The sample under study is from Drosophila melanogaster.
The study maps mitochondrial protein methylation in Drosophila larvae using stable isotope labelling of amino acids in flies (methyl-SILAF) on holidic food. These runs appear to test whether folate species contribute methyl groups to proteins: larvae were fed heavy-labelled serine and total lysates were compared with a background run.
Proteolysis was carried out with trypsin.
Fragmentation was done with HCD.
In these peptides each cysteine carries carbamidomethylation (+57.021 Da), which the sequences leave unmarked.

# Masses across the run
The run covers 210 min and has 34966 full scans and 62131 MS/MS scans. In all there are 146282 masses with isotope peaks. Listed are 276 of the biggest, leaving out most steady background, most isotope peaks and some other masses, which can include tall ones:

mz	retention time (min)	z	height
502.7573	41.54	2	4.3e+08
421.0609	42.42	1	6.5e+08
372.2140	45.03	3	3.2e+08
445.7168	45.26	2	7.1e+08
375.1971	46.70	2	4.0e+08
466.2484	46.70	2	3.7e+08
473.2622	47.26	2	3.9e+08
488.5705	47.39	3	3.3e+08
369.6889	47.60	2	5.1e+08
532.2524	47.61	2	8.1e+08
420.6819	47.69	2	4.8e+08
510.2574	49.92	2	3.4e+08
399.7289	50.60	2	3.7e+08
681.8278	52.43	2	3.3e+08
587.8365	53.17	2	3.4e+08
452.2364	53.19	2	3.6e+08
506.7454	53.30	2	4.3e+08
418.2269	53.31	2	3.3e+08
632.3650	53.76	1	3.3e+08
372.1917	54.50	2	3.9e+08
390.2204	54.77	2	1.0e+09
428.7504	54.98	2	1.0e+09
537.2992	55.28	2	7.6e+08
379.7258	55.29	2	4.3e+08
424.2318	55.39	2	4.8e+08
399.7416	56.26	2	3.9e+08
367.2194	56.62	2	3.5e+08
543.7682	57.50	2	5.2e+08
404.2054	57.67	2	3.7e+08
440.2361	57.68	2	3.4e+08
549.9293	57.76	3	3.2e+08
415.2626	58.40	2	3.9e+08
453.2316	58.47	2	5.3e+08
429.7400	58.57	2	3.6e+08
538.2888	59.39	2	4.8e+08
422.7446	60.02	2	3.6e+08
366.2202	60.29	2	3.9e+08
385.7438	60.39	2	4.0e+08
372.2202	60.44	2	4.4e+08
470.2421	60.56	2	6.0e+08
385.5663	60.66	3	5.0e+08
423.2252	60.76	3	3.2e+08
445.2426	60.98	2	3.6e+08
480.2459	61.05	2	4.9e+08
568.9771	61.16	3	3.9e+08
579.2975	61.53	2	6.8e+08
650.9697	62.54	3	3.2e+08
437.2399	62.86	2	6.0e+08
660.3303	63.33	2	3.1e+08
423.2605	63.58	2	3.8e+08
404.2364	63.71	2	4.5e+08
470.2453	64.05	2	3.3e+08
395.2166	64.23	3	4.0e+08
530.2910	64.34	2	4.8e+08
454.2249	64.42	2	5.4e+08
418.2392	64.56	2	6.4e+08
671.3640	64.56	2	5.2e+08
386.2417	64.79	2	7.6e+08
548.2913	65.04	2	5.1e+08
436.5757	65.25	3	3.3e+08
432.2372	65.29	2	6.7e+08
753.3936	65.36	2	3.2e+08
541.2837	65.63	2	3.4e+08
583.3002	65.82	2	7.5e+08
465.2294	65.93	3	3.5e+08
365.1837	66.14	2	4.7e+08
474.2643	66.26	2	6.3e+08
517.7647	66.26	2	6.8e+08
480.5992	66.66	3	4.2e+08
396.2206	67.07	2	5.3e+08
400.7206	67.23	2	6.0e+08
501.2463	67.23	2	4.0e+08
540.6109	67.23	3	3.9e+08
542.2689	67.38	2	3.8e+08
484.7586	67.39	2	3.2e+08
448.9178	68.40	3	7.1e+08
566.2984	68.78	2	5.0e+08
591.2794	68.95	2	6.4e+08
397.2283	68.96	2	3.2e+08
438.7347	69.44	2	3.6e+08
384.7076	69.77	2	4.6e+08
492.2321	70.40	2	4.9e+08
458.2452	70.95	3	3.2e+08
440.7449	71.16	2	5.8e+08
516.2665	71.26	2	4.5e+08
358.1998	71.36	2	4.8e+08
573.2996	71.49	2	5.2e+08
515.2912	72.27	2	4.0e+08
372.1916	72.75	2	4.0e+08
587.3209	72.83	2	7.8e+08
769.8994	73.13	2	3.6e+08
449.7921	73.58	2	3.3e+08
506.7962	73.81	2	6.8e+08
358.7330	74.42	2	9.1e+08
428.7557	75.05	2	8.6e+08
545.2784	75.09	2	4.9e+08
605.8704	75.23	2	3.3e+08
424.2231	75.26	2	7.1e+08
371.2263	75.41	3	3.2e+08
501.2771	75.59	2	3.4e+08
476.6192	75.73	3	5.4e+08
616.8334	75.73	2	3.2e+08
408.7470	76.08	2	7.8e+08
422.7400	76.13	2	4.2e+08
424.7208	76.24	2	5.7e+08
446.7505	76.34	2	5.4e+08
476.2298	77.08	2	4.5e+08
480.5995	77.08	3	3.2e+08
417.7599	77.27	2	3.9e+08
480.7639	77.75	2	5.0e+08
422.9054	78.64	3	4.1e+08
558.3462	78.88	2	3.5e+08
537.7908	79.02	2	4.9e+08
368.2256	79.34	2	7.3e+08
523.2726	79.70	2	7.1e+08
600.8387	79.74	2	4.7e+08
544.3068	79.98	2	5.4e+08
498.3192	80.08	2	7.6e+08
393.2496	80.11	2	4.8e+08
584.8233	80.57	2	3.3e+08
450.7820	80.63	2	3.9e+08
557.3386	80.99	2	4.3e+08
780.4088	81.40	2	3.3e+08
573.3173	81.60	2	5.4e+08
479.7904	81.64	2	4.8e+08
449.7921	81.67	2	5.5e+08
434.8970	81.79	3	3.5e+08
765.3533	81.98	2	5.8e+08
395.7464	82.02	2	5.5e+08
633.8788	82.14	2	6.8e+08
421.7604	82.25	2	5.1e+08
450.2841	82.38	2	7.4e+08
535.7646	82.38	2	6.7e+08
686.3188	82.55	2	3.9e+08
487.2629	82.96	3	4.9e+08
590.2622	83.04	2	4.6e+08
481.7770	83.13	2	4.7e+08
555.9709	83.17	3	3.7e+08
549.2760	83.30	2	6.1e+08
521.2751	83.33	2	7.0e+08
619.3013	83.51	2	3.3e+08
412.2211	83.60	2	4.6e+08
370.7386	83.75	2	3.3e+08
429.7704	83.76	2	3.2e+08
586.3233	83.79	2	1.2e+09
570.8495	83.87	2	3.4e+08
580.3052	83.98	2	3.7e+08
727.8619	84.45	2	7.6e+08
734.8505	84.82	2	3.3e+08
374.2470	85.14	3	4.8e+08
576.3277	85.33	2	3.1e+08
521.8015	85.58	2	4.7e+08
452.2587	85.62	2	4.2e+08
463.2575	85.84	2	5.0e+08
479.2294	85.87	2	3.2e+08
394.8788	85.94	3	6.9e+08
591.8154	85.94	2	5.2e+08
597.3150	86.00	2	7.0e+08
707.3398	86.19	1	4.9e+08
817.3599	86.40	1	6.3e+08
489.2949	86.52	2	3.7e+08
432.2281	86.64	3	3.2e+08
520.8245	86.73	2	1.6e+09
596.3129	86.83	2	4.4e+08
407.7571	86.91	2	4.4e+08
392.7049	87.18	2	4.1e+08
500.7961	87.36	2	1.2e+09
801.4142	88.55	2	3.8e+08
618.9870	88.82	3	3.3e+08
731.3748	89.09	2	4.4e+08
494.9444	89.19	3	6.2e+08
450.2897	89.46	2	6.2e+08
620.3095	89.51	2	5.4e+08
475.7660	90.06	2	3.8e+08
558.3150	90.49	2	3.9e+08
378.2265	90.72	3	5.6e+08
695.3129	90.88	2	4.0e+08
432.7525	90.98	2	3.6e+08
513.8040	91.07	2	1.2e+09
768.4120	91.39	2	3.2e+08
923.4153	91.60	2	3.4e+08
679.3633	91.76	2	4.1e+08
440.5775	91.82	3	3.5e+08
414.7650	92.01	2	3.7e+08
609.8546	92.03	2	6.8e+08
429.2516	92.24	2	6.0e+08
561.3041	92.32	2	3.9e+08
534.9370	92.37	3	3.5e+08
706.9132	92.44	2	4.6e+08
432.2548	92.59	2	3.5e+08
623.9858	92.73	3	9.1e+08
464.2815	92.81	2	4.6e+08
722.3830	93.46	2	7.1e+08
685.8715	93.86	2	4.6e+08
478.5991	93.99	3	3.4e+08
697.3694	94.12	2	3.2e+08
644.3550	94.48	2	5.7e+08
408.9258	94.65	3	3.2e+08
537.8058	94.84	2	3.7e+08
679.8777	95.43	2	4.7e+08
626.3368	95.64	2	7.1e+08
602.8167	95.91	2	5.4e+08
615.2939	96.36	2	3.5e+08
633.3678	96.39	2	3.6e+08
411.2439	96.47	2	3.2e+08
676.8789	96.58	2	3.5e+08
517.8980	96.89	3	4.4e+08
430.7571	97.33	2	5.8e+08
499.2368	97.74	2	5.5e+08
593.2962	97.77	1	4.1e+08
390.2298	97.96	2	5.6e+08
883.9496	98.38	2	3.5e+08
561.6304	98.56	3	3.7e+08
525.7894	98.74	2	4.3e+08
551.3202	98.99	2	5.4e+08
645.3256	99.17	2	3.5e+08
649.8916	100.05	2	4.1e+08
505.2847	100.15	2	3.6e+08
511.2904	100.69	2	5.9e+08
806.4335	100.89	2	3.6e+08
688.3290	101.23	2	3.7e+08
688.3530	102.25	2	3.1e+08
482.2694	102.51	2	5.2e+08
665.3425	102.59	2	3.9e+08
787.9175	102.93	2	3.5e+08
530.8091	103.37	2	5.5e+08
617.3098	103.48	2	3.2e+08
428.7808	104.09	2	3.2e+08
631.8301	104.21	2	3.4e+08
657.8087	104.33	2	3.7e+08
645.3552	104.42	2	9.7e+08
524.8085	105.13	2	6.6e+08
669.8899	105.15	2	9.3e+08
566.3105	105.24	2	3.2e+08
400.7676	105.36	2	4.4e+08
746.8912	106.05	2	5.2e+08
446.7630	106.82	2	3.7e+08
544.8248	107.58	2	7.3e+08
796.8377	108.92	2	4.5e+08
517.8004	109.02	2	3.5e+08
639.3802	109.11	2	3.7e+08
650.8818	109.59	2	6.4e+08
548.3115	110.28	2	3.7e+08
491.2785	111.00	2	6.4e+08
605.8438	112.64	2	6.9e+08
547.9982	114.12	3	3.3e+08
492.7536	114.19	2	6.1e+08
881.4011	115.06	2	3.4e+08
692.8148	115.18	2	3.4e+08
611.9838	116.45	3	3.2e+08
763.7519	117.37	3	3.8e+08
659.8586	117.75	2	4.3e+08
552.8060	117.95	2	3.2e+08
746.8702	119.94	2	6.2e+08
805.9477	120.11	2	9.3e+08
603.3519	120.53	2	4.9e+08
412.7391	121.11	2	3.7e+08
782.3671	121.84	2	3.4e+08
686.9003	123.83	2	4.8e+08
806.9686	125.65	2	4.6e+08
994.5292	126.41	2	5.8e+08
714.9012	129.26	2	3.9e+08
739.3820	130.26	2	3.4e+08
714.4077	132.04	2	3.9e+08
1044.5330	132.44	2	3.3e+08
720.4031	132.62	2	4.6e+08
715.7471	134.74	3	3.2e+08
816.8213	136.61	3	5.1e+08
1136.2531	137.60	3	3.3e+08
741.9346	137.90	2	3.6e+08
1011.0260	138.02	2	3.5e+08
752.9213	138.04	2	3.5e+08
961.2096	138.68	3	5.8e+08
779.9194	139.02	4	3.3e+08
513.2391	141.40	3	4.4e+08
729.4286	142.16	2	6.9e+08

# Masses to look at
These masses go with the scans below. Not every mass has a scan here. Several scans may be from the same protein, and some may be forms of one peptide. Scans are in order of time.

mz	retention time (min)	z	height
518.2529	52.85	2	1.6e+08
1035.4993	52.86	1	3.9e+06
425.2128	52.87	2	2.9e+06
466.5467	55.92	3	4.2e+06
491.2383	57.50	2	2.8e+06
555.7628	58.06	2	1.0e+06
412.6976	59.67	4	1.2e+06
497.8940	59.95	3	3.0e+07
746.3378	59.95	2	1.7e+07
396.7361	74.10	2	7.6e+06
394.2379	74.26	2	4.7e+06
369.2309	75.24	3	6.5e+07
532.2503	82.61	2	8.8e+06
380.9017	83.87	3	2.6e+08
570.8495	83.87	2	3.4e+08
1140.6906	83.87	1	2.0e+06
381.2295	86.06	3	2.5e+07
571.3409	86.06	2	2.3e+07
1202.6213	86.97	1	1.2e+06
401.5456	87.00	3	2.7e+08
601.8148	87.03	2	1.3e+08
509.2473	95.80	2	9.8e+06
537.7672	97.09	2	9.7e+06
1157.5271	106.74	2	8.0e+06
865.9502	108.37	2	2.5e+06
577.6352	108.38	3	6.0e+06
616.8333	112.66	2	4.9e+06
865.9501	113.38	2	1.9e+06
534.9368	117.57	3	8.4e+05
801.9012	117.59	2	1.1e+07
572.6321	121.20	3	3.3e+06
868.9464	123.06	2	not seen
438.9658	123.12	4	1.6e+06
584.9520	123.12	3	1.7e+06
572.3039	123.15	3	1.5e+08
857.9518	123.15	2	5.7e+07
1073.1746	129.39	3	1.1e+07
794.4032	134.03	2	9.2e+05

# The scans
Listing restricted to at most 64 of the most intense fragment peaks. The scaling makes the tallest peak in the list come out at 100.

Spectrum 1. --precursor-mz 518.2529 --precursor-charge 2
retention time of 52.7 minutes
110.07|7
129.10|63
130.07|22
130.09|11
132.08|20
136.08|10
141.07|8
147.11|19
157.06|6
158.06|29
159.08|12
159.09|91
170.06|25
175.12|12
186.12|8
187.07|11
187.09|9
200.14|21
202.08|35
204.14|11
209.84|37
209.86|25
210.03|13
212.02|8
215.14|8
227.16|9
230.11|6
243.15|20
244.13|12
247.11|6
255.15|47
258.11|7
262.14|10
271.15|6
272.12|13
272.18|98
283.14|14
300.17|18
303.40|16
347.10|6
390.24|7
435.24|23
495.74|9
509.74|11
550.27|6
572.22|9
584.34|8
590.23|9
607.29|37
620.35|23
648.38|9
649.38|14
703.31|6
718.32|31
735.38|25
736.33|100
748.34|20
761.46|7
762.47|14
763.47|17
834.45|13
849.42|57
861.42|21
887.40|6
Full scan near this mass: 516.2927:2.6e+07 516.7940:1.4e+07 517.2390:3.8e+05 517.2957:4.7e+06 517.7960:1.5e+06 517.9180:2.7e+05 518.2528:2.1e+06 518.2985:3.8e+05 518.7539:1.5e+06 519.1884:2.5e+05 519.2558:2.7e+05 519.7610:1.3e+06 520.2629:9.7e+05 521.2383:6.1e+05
Candidate peptides:
- WLEGCKDK 99%
Ion assignments: y1 (147.11), y2 (262.14), y3 (390.24), y4 (550.27), y5 (607.29), y6 (736.33), y7 (849.42), b2 (300.17), y1-H2O (129.10), y1-NH3 (130.09), y2-H2O (244.13), y6-H2O (718.32), a2 (272.18), prec-NH3^2 (509.74), int. EGC (347.10), imm W (159.09)

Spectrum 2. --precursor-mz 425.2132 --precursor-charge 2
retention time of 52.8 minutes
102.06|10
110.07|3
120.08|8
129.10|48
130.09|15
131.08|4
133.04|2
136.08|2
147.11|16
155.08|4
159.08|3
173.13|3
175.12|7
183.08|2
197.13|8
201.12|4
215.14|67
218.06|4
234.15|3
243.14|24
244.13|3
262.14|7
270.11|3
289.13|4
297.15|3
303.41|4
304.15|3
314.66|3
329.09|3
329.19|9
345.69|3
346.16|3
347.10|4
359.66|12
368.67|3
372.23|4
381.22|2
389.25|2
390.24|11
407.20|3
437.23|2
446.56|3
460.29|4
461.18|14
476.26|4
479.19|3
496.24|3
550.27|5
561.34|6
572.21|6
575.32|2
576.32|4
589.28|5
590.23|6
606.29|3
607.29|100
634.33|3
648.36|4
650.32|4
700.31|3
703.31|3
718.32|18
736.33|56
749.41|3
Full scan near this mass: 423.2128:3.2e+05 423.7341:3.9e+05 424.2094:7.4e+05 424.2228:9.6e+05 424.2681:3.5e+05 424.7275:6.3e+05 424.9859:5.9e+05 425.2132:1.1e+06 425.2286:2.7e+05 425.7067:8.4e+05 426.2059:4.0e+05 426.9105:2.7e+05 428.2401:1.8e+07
Relative to scan 1, the neutral mass is about 186.08 Da lighter. The two peak together, so the shorter may have broken off the longer in the ion source. The peaks in common include scan 1's y1, y2, y3, y4, y5 and y6.
Candidate peptides:
- LEGCKDK 99%
Ion assignments: y1 (147.11), y2 (262.14), y3 (390.24), y4 (550.27), y5 (607.29), y5^2 (304.15), y6 (736.33), y6^2 (368.67), b2 (243.14), b6 (703.31), y1-H2O (129.10), y1-NH3 (130.09), y2-H2O (244.13), y3-H2O (372.23), y5-H2O (589.28), y6-H2O (718.32), y6-H2O^2 (359.66), a2 (215.14), int. GC (218.06), int. CK (289.13), int. EGC-H2O (329.09), int. GCK (346.16), int. EGC (347.10), int. GCKD (461.18), imm E (102.06), imm C(cam) (133.04)

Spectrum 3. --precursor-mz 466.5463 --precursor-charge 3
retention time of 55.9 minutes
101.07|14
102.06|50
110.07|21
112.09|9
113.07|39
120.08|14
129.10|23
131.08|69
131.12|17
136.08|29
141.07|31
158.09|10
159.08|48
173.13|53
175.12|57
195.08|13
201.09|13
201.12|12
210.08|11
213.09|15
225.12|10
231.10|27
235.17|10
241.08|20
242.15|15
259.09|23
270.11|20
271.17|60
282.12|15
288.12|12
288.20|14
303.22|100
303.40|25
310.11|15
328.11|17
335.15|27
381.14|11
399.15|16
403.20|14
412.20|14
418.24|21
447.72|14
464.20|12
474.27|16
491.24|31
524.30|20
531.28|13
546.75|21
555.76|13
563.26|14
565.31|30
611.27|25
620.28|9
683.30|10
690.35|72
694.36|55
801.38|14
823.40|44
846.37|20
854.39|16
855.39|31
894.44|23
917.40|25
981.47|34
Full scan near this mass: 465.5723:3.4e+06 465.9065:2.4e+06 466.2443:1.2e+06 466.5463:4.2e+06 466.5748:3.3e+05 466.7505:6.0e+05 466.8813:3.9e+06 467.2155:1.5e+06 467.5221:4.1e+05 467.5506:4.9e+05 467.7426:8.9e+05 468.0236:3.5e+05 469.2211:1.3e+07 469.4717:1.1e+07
Candidate peptides:
- GTEESAEEFDKR 99%
Ion assignments: y1 (175.12), y2 (303.22), y3 (418.24), y4 (565.31), y5 (694.36), y6 (823.40), y6^2 (412.20), y7 (894.44), y7^2 (447.72), y8 (981.47), y8^2 (491.24), y9^2 (555.76), y10^2 (620.28), b2 (159.08), b3 (288.12), y1-NH3 (158.09), y6-H2O^2 (403.20), y9-H2O^2 (546.75), y10-H2O^2 (611.27), b2-H2O (141.07), b3-H2O (270.11), b4-H2O (399.15), a2 (131.08), int. AE (201.09), int. TE-H2O (213.09), int. TE (231.10), int. EE-H2O (241.08), int. EE (259.09), imm E (102.06), imm R-NH3 (112.09), imm F (120.08)

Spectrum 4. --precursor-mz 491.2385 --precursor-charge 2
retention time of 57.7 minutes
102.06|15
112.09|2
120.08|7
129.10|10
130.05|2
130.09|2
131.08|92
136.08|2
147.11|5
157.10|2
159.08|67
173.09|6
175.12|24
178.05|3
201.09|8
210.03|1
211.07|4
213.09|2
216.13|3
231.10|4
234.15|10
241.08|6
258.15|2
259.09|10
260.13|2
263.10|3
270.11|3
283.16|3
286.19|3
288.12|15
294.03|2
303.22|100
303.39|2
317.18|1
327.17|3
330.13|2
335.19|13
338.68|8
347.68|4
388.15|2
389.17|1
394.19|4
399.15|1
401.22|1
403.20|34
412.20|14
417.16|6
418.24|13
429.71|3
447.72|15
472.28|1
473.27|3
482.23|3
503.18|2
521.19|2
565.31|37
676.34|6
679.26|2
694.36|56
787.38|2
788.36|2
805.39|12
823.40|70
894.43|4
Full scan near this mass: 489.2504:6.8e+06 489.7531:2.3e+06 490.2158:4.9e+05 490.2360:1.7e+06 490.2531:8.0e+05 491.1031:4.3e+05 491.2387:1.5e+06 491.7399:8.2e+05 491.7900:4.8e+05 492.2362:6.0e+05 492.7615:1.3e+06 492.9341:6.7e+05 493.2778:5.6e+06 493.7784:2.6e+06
Compared with scan 3, the neutral mass is about 416.15 Da lighter. The peaks in common include that scan's y2, y3, y4, y5, y6, y6^2, y7 and y7^2. Shifted by that mass, divided by the ion's charge: that scan's y8^2 to 283.16 (y4^2 here), y9^2 to 347.68 (y5^2 here).
Candidate peptides:
- SAEEFDKR 99%
Ion assignments: y1 (175.12), y2 (303.22), y3 (418.24), y4 (565.31), y4^2 (283.16), y5 (694.36), y5^2 (347.68), y6 (823.40), y6^2 (412.20), y7 (894.43), y7^2 (447.72), b2 (159.08), b3 (288.12), b4 (417.16), b6 (679.26), y2-NH3 (286.19), y3-NH3 (401.22), y5-H2O (676.34), y5-H2O^2 (338.68), y6-H2O (805.39), y6-H2O^2 (403.20), b3-H2O (270.11), b4-H2O (399.15), a2 (131.08), a3 (260.13), a4 (389.17), prec-H2O^2 (482.23), int. AE-CO (173.09), int. AE (201.09), int. EE-CO (231.10), int. EE-H2O (241.08), int. EE (259.09), int. FD (263.10), int. AEE (330.13), int. EEFD (521.19), imm E (102.06), imm R-NH3 (112.09), imm F (120.08)

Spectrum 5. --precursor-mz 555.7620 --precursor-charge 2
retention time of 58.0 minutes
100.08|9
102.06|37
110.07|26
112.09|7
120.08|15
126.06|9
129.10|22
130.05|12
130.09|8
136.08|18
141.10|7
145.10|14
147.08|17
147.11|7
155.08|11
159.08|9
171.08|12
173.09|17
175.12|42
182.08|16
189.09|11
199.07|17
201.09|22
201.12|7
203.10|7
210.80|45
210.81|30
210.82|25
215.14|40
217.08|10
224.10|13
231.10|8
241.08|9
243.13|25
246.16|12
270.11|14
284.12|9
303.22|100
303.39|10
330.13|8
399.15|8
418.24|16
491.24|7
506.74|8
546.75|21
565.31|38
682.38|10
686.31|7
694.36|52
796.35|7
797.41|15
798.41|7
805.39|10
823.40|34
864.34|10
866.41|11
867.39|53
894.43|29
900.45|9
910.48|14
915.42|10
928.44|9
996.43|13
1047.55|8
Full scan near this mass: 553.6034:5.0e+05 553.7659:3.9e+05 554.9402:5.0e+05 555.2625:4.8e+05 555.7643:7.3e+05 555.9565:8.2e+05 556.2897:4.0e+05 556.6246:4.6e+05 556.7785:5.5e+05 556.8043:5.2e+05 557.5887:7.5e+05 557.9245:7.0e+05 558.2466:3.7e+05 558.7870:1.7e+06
Against scan 4, this peptide measures about 129.05 Da heavier. Recurring here: scan 4's y1, y2, y3, y4, y5, y6 and y7.
Candidate peptides:
- ESAEEFDKR 99%
Ion assignments: y1 (175.12), y2 (303.22), y3 (418.24), y4 (565.31), y5 (694.36), y6 (823.40), y7 (894.43), y8^2 (491.24), b2 (217.08), y6-H2O (805.39), b2-H2O (199.07), b3-H2O (270.11), b4-H2O (399.15), a1 (102.06), a2 (189.09), prec-H2O^2 (546.75), int. SA (159.08), int. AE-CO (173.09), int. AE (201.09), int. AEE (330.13), imm R-NH3 (112.09), imm F (120.08)

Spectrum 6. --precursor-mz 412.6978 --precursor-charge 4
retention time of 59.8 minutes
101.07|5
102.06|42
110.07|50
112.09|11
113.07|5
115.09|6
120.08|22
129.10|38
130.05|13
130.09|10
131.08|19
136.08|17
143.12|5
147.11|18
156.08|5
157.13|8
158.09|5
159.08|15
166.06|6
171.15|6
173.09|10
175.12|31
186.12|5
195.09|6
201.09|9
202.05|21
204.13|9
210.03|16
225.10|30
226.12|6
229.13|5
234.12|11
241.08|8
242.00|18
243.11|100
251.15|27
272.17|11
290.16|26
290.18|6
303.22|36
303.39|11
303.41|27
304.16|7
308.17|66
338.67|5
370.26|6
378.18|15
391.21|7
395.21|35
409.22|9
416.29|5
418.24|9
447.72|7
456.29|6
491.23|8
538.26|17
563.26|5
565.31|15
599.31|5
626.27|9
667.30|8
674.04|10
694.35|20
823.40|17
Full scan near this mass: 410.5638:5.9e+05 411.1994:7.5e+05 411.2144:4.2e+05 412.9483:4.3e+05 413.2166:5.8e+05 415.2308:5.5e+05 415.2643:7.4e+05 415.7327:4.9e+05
Relative to scan 3, this peptide measures about 250.15 Da heavier. Recurring here: that scan's y1, y2, y3, y4, y5, y6, y7^2 and y8^2. Shifted by that mass: scan 3's b2 to 409.22 (b4 here), b3 to 538.26 (b5 here).
Candidate peptides:
- LHGTEESAEEFDKR 99%
Ion assignments: y1 (175.12), y2 (303.22), y3 (418.24), y4 (565.31), y5 (694.35), y6 (823.40), y7^2 (447.72), y8^2 (491.23), b2 (251.15), b3 (308.17), b4 (409.22), b5 (538.26), b6 (667.30), y1-NH3 (158.09), y5-H2O^2 (338.67), b3-H2O (290.16), b4-H2O (391.21), imm E (102.06), imm H (110.07), imm R-NH3 (112.09), imm F (120.08)

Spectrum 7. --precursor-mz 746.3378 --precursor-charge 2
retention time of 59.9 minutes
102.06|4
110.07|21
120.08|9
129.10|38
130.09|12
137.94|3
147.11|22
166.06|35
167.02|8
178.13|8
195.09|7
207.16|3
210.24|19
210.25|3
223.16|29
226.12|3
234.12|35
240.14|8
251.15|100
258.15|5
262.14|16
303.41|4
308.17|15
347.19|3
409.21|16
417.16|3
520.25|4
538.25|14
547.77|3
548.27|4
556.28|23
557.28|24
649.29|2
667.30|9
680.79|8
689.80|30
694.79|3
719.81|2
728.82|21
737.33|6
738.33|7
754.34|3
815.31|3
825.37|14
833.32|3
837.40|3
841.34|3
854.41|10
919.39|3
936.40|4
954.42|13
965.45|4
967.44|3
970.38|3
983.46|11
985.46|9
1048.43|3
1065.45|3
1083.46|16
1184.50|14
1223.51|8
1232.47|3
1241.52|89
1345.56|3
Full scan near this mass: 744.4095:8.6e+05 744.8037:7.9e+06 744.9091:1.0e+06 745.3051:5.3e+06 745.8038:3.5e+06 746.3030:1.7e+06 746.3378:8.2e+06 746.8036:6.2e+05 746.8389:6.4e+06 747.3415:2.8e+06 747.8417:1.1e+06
Compared with scan 6, the neutral mass is about 156.10 Da lighter. The peaks in common include that scan's b2 and b3. Moved by the same mass: scan 6's y2 to 147.11 (y1 here), y3 to 262.14 (y2 here), y4 to 409.21 (y3 here).
Candidate peptides:
- LHGTEESAEEFDK 99%
Ion assignments: y1 (147.11), y2 (262.14), y3 (409.21), y6 (738.33), y10 (1184.50), y11 (1241.52), y12^2 (689.80), b2 (251.15), b3 (308.17), b7 (754.34), b9 (954.42), b10 (1083.46), b12 (1345.56), y1-H2O (129.10), y1-NH3 (130.09), y4-H2O (520.25), y11-H2O (1223.51), y12-H2O^2 (680.79), b6-H2O (649.29), b9-H2O (936.40), b10-H2O (1065.45), a2 (223.16), prec-H2O^2 (737.33), int. HG (195.09), int. GTEE (417.16), imm E (102.06), imm H (110.07), imm F (120.08)

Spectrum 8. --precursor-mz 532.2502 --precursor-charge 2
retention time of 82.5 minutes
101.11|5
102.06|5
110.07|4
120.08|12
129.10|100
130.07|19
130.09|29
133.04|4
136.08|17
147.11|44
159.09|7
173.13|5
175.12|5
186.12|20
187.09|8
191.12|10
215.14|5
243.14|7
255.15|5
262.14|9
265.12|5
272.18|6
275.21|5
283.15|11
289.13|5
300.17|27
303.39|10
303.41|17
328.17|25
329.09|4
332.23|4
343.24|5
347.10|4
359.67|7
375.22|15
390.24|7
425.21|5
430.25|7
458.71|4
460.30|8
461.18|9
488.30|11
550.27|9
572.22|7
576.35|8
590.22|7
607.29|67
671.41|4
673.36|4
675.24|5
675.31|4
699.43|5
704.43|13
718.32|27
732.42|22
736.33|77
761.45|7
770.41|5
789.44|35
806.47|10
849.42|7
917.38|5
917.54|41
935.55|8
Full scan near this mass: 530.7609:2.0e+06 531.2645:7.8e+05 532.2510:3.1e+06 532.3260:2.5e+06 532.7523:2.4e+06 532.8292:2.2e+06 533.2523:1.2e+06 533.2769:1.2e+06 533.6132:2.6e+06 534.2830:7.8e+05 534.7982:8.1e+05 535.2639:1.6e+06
Against scan 1, this peptide measures about 27.99 Da heavier. The peaks in common include that scan's y1, y2, y3, y4, y5, y6 and y7. Moved by the same mass: that scan's b2 to 328.17.
Candidate peptides:
- [Formyl]-WLEGCKDK 90%
Ion assignments: y1 (147.11), y2 (262.14), y3 (390.24), y4 (550.27), y5 (607.29), y6 (736.33), y7 (849.42), y7^2 (425.21), b2 (328.17), b7 (917.38), y1-H2O (129.10), y1-NH3 (130.09), y6-H2O (718.32), y6-H2O^2 (359.67), a1 (187.09), a2 (300.17), int. EGC-H2O (329.09), int. EGC (347.10), int. GCKD (461.18), imm K (101.11), imm E (102.06), imm C(cam) (133.04), imm W (159.09)

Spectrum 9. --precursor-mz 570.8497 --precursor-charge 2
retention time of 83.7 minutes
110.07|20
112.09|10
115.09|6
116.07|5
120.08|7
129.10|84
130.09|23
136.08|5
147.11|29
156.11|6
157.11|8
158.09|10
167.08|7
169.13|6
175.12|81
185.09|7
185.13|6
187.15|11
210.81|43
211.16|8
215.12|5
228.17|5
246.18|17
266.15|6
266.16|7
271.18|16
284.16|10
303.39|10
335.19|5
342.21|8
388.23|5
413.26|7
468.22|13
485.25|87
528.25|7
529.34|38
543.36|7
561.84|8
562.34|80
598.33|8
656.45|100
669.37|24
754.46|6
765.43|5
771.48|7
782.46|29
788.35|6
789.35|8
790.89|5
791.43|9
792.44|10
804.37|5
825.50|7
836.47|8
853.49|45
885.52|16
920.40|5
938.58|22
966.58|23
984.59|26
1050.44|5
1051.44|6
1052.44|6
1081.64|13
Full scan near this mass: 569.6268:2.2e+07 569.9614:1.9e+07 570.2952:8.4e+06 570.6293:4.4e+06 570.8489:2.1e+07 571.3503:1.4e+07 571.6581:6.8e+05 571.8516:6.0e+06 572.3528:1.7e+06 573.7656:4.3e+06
Candidate peptides:
- RVNDIALAIR 99%
Ion assignments: y1 (175.12), y5 (543.36), y6 (656.45), y7 (771.48), y8 (885.52), y9 (984.59), b4 (485.25), b5 (598.33), b6 (669.37), b6^2 (335.19), b7 (782.46), b8 (853.49), b9 (966.58), y1-H2O (157.11), y1-NH3 (158.09), y2-NH3 (271.18), y3-NH3 (342.21), y7-NH3 (754.46), b4-NH3 (468.22), b7-NH3 (765.43), b8-NH3 (836.47), a8 (825.50), a9 (938.58), prec-H2O^2 (561.84), prec-NH3^2 (562.34), int. IA (185.13), imm R-NH3 (112.09)

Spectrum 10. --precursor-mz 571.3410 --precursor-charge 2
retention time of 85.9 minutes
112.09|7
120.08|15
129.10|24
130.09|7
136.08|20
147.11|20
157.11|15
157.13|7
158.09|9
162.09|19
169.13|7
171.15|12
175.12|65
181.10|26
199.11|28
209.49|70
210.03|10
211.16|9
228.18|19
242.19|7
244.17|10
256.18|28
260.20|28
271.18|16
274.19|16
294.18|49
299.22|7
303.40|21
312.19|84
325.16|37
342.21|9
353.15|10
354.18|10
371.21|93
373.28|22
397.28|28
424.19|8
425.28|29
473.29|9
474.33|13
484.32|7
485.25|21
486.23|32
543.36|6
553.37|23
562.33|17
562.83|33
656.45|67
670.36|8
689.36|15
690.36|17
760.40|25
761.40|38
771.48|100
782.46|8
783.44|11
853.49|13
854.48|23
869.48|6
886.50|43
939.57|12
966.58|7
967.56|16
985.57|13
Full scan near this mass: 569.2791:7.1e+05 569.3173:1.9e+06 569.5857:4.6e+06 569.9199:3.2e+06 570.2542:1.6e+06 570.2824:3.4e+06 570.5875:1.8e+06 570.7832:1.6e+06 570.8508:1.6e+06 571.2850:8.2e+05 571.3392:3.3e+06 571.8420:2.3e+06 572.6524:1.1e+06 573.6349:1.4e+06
Against scan 9, the neutral mass is about 0.98 Da heavier. The peaks in common include scan 9's y1, y5, y6 and y7. Shifted by that mass: scan 9's b4 to 486.23, b6 to 670.36, b7 to 783.44, b8 to 854.48, b9 to 967.56.
Candidate peptides:
- RVN[Deamidated]DIALAIR 99%
Ion assignments: y1 (175.12), y5 (543.36), y6 (656.45), y7 (771.48), y8 (886.50), y9 (985.57), b2 (256.18), b3 (371.21), b4 (486.23), b6 (670.36), b7 (783.44), b8 (854.48), b9 (967.56), y1-H2O (157.11), y1-NH3 (158.09), y2-NH3 (271.18), y3-NH3 (342.21), y8-NH3 (869.48), b3-NH3 (354.18), a2 (228.18), a9 (939.57), prec-H2O^2 (562.33), prec-NH3^2 (562.83), imm R-NH3 (112.09)

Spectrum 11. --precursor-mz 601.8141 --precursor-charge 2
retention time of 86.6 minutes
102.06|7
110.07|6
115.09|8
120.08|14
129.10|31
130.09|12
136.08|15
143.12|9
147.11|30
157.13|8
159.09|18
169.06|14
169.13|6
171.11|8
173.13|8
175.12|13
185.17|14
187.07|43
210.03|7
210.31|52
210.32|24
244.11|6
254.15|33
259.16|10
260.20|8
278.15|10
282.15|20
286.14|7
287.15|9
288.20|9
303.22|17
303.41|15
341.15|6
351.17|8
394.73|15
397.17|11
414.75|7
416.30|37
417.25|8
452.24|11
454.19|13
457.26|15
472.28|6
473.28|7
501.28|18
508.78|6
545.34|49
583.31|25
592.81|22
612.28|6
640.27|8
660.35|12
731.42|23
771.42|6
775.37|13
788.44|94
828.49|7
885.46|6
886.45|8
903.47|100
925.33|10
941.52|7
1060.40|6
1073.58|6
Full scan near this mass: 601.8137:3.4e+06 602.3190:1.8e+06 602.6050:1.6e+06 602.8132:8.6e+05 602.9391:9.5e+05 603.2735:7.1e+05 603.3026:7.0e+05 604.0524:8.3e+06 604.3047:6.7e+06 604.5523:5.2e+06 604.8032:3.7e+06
Candidate peptides:
- EGIDGWEIRK 99%
Ion assignments: y1 (147.11), y2 (303.22), y3 (416.30), y4 (545.34), y5 (731.42), y6 (788.44), y6^2 (394.73), y7 (903.47), y7^2 (452.24), y8^2 (508.78), y9 (1073.58), b2 (187.07), y1-H2O (129.10), y1-NH3 (130.09), y6-NH3 (771.42), y7-H2O (885.46), y7-NH3 (886.45), b2-H2O (169.06), b3-H2O (282.15), b4-H2O (397.17), b5-H2O (454.19), b6-H2O (640.27), a1 (102.06), prec-H2O^2 (592.81), int. GI-CO (143.12), int. GI (171.11), int. GW (244.11), int. GID (286.14), imm W (159.09)

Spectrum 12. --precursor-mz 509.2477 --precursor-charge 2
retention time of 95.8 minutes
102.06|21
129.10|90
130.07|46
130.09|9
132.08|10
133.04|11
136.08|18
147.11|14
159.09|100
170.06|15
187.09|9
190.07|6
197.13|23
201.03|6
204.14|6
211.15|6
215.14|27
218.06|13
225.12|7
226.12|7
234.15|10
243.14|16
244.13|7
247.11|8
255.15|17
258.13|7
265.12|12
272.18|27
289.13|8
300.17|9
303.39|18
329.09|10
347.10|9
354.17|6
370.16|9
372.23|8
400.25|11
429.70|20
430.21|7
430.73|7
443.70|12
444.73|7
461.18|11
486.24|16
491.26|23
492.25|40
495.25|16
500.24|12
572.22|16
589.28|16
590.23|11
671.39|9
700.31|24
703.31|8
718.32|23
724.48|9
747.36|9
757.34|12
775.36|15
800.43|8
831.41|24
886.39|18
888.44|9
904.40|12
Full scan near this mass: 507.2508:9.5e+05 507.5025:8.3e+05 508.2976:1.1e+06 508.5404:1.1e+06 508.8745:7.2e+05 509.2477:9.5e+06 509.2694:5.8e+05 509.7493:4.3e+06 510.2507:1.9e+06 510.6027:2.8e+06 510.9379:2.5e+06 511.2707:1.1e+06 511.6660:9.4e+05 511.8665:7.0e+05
Relative to scan 1, this peptide measures about 18.01 Da lighter. The peaks in common include scan 1's b2 and y1. Moved by the same mass: that scan's y2 to 244.13, y3 to 372.23, y5 to 589.28, y6 to 718.32, y7 to 831.41.
Candidate peptides:
- WLEGCKD[Dehydrated]K 90%
Ion assignments: y1 (147.11), y2 (244.13), y3 (372.23), y5 (589.28), y6 (718.32), y7 (831.41), b2 (300.17), y1-H2O (129.10), y1-NH3 (130.09), y2-H2O (226.12), y6-H2O (700.31), b6-NH3 (757.34), a2 (272.18), prec-H2O^2 (500.24), int. EGC-H2O (329.09), int. EGC (347.10), imm E (102.06), imm C(cam) (133.04), imm W (159.09)

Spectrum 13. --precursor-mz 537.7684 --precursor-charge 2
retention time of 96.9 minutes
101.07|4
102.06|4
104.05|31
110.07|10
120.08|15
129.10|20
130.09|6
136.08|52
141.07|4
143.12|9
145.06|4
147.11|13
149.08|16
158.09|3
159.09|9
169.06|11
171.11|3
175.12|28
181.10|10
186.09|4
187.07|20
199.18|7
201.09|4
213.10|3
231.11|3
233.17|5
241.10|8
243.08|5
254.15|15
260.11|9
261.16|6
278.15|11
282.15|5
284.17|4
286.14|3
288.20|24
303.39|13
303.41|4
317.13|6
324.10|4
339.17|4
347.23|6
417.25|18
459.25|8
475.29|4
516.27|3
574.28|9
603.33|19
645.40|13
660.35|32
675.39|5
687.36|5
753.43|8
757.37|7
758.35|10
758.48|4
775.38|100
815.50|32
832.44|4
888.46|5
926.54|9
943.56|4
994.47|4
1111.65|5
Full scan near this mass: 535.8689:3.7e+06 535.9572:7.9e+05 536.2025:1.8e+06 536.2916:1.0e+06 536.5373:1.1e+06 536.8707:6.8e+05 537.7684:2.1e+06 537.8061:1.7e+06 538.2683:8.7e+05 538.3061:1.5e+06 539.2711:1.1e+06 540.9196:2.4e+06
Relative to scan 11, the neutral mass is about 128.09 Da lighter. Shared peaks include scan 11's b2. Shifted by that mass: that scan's y2 to 175.12 (y1 here), y3 to 288.20 (y2 here), y4 to 417.25 (y3 here), y5 to 603.33 (y4 here), y6 to 660.35 (y5 here).
Candidate peptides:
- EGIDGWEIR 99%
Ion assignments: y1 (175.12), y2 (288.20), y3 (417.25), y4 (603.33), y5 (660.35), y6 (775.38), y7 (888.46), b2 (187.07), y1-NH3 (158.09), y6-H2O (757.37), y6-NH3 (758.35), b2-H2O (169.06), b3-H2O (282.15), a1 (102.06), int. GI-CO (143.12), int. GI (171.11), int. GID (286.14), imm W (159.09)

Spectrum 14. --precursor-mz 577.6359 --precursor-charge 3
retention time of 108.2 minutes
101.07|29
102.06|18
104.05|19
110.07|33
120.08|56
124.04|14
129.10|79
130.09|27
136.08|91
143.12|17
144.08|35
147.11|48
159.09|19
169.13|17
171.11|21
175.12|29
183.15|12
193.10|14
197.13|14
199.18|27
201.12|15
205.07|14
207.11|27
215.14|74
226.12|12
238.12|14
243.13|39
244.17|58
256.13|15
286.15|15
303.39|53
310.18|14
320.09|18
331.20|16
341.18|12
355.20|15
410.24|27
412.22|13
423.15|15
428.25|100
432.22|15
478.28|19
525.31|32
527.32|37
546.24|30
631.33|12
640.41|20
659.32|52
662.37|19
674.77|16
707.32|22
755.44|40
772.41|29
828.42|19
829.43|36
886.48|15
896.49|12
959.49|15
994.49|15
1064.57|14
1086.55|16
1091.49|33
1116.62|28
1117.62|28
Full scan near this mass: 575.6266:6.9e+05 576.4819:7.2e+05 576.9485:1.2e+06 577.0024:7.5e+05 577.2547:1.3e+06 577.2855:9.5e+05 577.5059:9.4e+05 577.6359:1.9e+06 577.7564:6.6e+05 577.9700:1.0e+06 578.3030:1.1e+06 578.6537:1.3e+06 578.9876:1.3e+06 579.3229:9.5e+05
Candidate peptides:
- KGMNDLLGM[Oxidation]DLVPSPK 99%
Ion assignments: y1 (147.11), y2 (244.17), y3 (331.20), y4 (428.25), y5 (527.32), y6 (640.41), y7 (755.44), y9 (959.49), b5 (546.24), b6 (659.32), b7 (772.41), b8 (829.43), b10 (1091.49), y1-H2O (129.10), y1-NH3 (130.09), y4-H2O (410.24), a6 (631.33), int. GM[Oxidation]D (320.09), imm M (104.05)

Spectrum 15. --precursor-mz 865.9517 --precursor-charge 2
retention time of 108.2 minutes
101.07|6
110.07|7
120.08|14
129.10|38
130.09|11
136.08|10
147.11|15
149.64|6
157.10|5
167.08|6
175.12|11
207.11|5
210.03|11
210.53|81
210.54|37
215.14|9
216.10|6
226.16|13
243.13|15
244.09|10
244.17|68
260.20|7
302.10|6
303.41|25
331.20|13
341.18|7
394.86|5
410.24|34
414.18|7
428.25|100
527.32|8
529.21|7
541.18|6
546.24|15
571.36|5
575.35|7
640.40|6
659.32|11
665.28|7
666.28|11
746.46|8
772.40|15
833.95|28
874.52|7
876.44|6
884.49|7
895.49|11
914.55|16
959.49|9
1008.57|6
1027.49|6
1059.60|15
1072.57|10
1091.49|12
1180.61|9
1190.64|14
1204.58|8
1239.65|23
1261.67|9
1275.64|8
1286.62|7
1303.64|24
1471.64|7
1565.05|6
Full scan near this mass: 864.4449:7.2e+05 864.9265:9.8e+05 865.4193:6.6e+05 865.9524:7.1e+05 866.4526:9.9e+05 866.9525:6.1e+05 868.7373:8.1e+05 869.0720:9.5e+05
The same neutral mass as scan 14, at another charge and at about the same time. Shared peaks include scan 14's b10, y1, y2, y3, y4, y5, y6 and y9.
Candidate peptides:
- KGMNDLLGM[Oxidation]DLVPSPK 99%
Ion assignments: y1 (147.11), y2 (244.17), y3 (331.20), y4 (428.25), y5 (527.32), y6 (640.40), y9 (959.49), y10 (1072.57), b5 (546.24), b6 (659.32), b7 (772.40), b10 (1091.49), b11 (1204.58), b12 (1303.64), y1-H2O (129.10), y1-NH3 (130.09), y2-H2O (226.16), y4-H2O (410.24), y9-CH4SO (895.49), y10-CH4SO (1008.57), b4-NH3 (414.18), b5-NH3 (529.21), b10-CH4SO (1027.49), b12-CH4SO (1239.65), b12-NH3 (1286.62), prec-CH4SO^2 (833.95)

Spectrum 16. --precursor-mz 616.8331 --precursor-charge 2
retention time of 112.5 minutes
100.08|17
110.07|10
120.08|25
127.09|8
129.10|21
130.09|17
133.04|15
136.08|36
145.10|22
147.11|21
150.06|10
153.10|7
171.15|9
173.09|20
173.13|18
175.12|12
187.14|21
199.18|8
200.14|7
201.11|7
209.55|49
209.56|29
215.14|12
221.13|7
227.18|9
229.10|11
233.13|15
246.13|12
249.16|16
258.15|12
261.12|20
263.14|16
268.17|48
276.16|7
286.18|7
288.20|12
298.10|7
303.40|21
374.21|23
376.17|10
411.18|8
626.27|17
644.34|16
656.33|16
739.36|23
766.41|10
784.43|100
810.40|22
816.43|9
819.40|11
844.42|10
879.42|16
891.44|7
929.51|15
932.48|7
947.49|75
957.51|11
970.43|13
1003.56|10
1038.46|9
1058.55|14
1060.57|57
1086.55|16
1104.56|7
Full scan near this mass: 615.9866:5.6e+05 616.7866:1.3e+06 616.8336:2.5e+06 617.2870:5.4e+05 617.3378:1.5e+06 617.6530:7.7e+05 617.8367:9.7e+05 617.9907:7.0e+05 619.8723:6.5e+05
Candidate peptides: not identified

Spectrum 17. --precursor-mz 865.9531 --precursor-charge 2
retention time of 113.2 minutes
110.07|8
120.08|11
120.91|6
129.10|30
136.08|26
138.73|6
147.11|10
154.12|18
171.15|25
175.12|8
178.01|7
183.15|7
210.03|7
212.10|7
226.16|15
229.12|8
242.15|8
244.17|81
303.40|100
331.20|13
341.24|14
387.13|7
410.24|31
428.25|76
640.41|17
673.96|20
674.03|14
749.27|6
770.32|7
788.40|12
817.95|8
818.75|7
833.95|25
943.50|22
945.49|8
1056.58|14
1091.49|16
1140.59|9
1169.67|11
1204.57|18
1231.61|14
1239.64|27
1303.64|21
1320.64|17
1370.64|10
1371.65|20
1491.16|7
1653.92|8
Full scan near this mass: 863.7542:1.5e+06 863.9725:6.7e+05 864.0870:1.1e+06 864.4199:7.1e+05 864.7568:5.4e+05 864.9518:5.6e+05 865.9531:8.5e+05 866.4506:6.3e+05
Same precursor as scan 15, but 5 min later. A modification may sit on another residue here, which would move the fragments between the two sites. Shared peaks include that scan's b10, b11, b12, y1, y2, y3, y4 and y6.
Candidate peptides:
- KGM[Oxidation]NDLLGMDLVPSPK 99%
Ion assignments: y1 (147.11), y2 (244.17), y3 (331.20), y4 (428.25), y6 (640.41), y9 (943.50), y10 (1056.58), y11 (1169.67), b7 (788.40), b10 (1091.49), b11 (1204.57), b12 (1303.64), y1-H2O (129.10), y2-H2O (226.16), y4-H2O (410.24), b12-CH4SO (1239.64), prec-CH4SO^2 (833.95)

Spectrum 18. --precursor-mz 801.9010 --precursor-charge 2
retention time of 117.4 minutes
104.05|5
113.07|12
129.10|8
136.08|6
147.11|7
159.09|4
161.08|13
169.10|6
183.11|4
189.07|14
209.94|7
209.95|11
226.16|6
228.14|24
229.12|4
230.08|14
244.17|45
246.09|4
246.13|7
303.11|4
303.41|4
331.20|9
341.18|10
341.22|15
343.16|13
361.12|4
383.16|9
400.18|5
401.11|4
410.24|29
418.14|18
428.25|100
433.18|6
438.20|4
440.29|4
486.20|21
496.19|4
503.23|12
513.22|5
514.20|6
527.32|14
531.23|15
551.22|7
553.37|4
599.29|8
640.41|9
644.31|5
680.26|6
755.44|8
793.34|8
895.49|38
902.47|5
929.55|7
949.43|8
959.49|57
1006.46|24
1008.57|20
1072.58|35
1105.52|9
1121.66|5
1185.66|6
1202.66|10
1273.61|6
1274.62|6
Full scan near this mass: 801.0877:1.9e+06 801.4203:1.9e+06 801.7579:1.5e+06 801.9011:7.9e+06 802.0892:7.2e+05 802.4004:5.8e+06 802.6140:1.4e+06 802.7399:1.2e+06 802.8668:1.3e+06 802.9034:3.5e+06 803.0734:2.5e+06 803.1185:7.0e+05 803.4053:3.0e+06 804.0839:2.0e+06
Against scan 14, the neutral mass is about 128.10 Da lighter. Shared peaks include scan 14's y1, y2, y3, y4, y5, y6, y7 and y9. Shifted by that mass: scan 14's b5 to 418.14 (b4 here), b6 to 531.23 (b5 here), b7 to 644.31 (b6 here).
Candidate peptides:
- GMNDLLGM[Oxidation]DLVPSPK 99%
Ion assignments: y1 (147.11), y2 (244.17), y3 (331.20), y4 (428.25), y5 (527.32), y6 (640.41), y7 (755.44), y8 (902.47), y9 (959.49), y10 (1072.58), y11 (1185.66), b2 (189.07), b3 (303.11), b4 (418.14), b5 (531.23), b6 (644.31), y1-H2O (129.10), y2-H2O (226.16), y4-H2O (410.24), y9-CH4SO (895.49), y10-CH4SO (1008.57), y11-CH4SO (1121.66), b4-NH3 (401.11), b5-H2O (513.22), b5-NH3 (514.20), a2 (161.08), a5 (503.23), int. DL (229.12), int. ND (230.08), int. MN (246.09), int. NDL (343.16), int. MND (361.12), int. LGM[Oxidation]D (433.18), imm M (104.05)

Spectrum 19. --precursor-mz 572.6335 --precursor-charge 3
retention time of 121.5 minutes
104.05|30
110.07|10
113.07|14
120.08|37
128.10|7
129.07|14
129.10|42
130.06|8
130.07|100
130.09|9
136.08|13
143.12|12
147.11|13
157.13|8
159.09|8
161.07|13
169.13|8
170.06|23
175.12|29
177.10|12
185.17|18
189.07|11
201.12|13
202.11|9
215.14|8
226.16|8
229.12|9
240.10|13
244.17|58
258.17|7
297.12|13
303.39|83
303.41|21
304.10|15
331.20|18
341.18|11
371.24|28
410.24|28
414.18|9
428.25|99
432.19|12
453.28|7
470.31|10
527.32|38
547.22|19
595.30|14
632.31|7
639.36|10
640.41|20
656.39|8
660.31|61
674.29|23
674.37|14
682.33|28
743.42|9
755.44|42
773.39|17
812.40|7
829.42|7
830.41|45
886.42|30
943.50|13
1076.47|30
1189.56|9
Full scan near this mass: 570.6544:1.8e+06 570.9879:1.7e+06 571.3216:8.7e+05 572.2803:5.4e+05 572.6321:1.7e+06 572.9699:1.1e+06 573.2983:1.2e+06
Against scan 14, this peptide measures about 15.01 Da lighter. Shared peaks include that scan's y1, y2, y3, y4, y5, y6 and y7. Moved by the same mass: scan 14's b10 to 1076.47.
Candidate peptides:
- KGMN[Deamidated]DLLGMDLVPSPK 95%
Ion assignments: y1 (147.11), y2 (244.17), y3 (331.20), y4 (428.25), y5 (527.32), y6 (640.41), y7 (755.44), y9 (943.50), b4 (432.19), b5 (547.22), b6 (660.31), b7 (773.39), b8 (830.41), b10 (1076.47), b11 (1189.56), y1-H2O (129.10), y1-NH3 (130.09), y2-H2O (226.16), y4-H2O (410.24), b4-H2O (414.18), b8-H2O (812.40), a6 (632.31), int. GM-CO (161.07), int. GM (189.07), int. DL-CO (201.12), int. DL (229.12), int. GMN[Deamidated] (304.10), imm M (104.05)

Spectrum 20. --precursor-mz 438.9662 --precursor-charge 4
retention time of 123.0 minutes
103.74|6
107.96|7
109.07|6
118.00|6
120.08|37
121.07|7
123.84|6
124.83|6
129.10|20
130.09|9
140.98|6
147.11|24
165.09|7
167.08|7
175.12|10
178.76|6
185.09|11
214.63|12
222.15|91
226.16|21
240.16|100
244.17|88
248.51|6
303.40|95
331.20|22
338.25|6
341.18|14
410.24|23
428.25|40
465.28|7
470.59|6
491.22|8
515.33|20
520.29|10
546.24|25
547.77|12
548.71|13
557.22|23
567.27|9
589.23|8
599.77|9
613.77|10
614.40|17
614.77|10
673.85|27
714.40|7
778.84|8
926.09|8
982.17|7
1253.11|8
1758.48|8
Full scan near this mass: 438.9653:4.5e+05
Compared with scan 17, the neutral mass is about 21.94 Da heavier. Shared peaks include scan 17's y1, y2, y3 and y4.
Candidate peptides:
- KGMNDLLGMDLVPSPK and a calcium ion in place of two protons (+37.947 Da), position not fixed by the fragments 90%
Ion assignments: y1 (147.11), y2 (244.17), y3 (331.20), y4 (428.25), y4^2 (214.63), y9^2 (491.22), y10^2 (547.77), b5 (546.24), b10^2 (557.22), b11^2 (613.77), y1-H2O (129.10), y1-NH3 (130.09), y2-H2O (226.16), y4-H2O (410.24), b10-NH3^2 (548.71)

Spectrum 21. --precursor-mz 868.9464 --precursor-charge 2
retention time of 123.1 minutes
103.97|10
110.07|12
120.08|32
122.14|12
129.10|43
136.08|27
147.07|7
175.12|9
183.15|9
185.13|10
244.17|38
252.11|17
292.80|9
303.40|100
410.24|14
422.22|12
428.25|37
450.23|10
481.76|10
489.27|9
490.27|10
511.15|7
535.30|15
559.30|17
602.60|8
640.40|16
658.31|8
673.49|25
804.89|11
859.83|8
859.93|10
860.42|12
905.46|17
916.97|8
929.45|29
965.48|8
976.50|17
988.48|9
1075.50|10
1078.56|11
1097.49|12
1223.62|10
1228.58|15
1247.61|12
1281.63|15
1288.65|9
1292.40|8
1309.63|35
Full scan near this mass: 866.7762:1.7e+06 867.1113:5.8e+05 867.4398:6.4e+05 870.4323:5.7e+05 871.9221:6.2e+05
Candidate peptides:
- KGMNDLLGMDLVPSPK, carrying a sodium ion in place of a proton (+21.982 Da) at an undetermined site 40%
Ion assignments: y2 (244.17), y4 (428.25), y6 (640.40), y9 (965.48), y10 (1078.56), y15^2 (804.89), b10 (1097.49), b12 (1309.63), y1-H2O (129.10), y4-H2O (410.24), a12 (1281.63), prec-H2O^2 (859.93), prec-NH3^2 (860.42)

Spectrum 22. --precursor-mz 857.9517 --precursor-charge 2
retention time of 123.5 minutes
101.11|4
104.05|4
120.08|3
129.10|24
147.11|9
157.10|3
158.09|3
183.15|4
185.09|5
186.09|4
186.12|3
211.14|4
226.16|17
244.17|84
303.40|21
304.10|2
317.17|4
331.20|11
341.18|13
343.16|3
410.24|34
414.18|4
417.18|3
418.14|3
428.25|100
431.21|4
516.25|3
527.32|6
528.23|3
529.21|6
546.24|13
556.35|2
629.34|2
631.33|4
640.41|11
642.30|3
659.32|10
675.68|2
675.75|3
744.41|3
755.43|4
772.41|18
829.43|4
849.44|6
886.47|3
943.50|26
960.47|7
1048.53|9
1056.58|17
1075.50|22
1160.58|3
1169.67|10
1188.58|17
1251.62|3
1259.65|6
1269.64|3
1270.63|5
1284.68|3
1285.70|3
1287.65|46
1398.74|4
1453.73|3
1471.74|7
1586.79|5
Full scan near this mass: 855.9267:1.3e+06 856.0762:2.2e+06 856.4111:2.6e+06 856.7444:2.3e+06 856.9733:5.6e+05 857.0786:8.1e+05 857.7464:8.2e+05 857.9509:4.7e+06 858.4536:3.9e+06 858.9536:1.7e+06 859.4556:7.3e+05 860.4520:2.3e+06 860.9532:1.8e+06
Compared with scan 19, this peptide measures about 0.99 Da lighter. Shared peaks include scan 19's y1, y2, y3, y4, y5, y6, y7 and y9. Moved by the same mass: scan 19's b4 to 431.21, b5 to 546.24, b6 to 659.32, b7 to 772.41, b8 to 829.43.
Candidate peptides:
- KGMNDLLGMDLVPSPK 99%
Ion assignments: y1 (147.11), y2 (244.17), y3 (331.20), y4 (428.25), y5 (527.32), y6 (640.41), y7 (755.43), y8 (886.47), y9 (943.50), y10 (1056.58), y11 (1169.67), y13 (1398.74), y15 (1586.79), b2 (186.12), b3 (317.17), b4 (431.21), b5 (546.24), b6 (659.32), b7 (772.41), b8 (829.43), b9 (960.47), b10 (1075.50), b11 (1188.58), b12 (1287.65), b14 (1471.74), y1-H2O (129.10), y2-H2O (226.16), y4-H2O (410.24), b4-NH3 (414.18), b5-H2O (528.23), b5-NH3 (529.21), b6-NH3 (642.30), b12-H2O (1269.64), b12-NH3 (1270.63), b14-H2O (1453.73), a1 (101.11), a6 (631.33), a7 (744.41), a11 (1160.58), a12 (1259.65), prec-NH3^2 (849.44), int. PS-CO (157.10), int. PS (185.09), int. GMD (304.10), int. NDL (343.16), int. LGMD (417.18), int. GMND (418.14), imm M (104.05)

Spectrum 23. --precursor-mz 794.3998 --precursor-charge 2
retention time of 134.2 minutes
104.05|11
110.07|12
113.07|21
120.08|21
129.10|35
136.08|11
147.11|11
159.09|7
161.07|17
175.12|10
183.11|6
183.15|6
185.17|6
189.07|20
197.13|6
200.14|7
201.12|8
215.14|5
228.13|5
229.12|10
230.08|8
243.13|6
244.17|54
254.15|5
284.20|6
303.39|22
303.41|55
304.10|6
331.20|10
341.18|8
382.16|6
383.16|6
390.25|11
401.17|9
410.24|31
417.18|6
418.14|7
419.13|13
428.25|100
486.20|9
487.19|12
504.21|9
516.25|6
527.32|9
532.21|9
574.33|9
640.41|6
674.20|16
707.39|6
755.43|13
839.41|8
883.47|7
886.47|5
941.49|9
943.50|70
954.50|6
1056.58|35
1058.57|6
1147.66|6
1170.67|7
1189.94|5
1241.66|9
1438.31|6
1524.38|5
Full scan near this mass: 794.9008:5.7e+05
Compared with scan 19, the neutral mass is about 128.09 Da lighter. The peaks in common include scan 19's y1, y2, y3, y4, y5, y6, y7 and y9. Shifted by that mass: that scan's b4 to 304.10 (b3 here), b5 to 419.13 (b4 here), b6 to 532.21 (b5 here).
Candidate peptides:
- GMN[Deamidated]DLLGMDLVPSPK 99%
Ion assignments: y1 (147.11), y2 (244.17), y3 (331.20), y4 (428.25), y5 (527.32), y6 (640.41), y7 (755.43), y8 (886.47), y9 (943.50), y10 (1056.58), b2 (189.07), b3 (304.10), b4 (419.13), b5 (532.21), y1-H2O (129.10), y4-H2O (410.24), a2 (161.07), a5 (504.21), int. VP (197.13), int. DL-CO (201.12), int. DL (229.12), int. LLG (284.20), int. LGMD (417.18), imm M (104.05)

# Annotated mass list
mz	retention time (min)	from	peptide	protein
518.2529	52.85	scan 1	WLEGCKDK	COX5A
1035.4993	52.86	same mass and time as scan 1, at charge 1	WLEGCKDK	COX5A
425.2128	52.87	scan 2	LEGCKDK	COX5A
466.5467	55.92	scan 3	GTEESAEEFDKR	COX5A
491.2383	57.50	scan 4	SAEEFDKR	COX5A
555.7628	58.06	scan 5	ESAEEFDKR	COX5A
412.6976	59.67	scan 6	LHGTEESAEEFDKR	COX5A
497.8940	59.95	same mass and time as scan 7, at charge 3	LHGTEESAEEFDK	COX5A
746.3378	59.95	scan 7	LHGTEESAEEFDK	COX5A
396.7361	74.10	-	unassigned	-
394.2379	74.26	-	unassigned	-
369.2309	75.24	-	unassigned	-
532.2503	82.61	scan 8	[Formyl]-WLEGCKDK	COX5A
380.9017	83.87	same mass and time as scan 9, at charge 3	RVNDIALAIR	COX5A
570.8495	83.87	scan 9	RVNDIALAIR	COX5A
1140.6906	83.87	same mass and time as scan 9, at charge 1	RVNDIALAIR	COX5A
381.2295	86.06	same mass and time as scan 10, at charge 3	RVN[Deamidated]DIALAIR	COX5A
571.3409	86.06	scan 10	RVN[Deamidated]DIALAIR	COX5A
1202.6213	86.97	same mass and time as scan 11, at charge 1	EGIDGWEIRK	COX5A
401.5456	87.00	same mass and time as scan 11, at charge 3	EGIDGWEIRK	COX5A
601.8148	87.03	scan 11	EGIDGWEIRK	COX5A
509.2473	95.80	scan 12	WLEGCKD[Dehydrated]K	COX5A
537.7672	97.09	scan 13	EGIDGWEIR	COX5A
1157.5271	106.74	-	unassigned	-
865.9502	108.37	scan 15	KGMNDLLGM[Oxidation]DLVPSPK	COX5A
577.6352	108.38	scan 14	KGMNDLLGM[Oxidation]DLVPSPK	COX5A
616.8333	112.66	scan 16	unassigned	-
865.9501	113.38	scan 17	KGM[Oxidation]NDLLGMDLVPSPK	COX5A
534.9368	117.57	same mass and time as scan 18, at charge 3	GMNDLLGM[Oxidation]DLVPSPK	COX5A
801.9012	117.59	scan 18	GMNDLLGM[Oxidation]DLVPSPK	COX5A
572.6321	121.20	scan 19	KGMN[Deamidated]DLLGMDLVPSPK	COX5A
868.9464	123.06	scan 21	KGMNDLLGMDLVPSPK, carrying a sodium ion in place of a proton (+21.982 Da) at an undetermined site (only a guess)	COX5A, if the peptide is right
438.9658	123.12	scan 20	KGMNDLLGMDLVPSPK and a calcium ion in place of two protons (+37.947 Da), position not fixed by the fragments	COX5A
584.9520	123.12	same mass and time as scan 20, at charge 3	KGMNDLLGMDLVPSPK with a calcium ion in place of two protons (+37.947 Da) (unlocalised)	COX5A
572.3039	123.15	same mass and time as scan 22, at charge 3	KGMNDLLGMDLVPSPK	COX5A
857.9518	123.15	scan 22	KGMNDLLGMDLVPSPK	COX5A
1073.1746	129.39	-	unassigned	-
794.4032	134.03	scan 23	GMN[Deamidated]DLLGMDLVPSPK	COX5A

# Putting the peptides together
- Scans 1, 2, 3, 4, 5, 6, 7, 8, 9, 10, 11, 12, 13, 14, 15, 17, 18, 19, 20, 22 and 23: 12 peptides of Cytochrome c oxidase subunit 5A, mitochondrial (COX5A, Q94514). These scans cover residues 30-43, 51-75 and 86-103 of its 149 residues. Scan 21 may belong here too.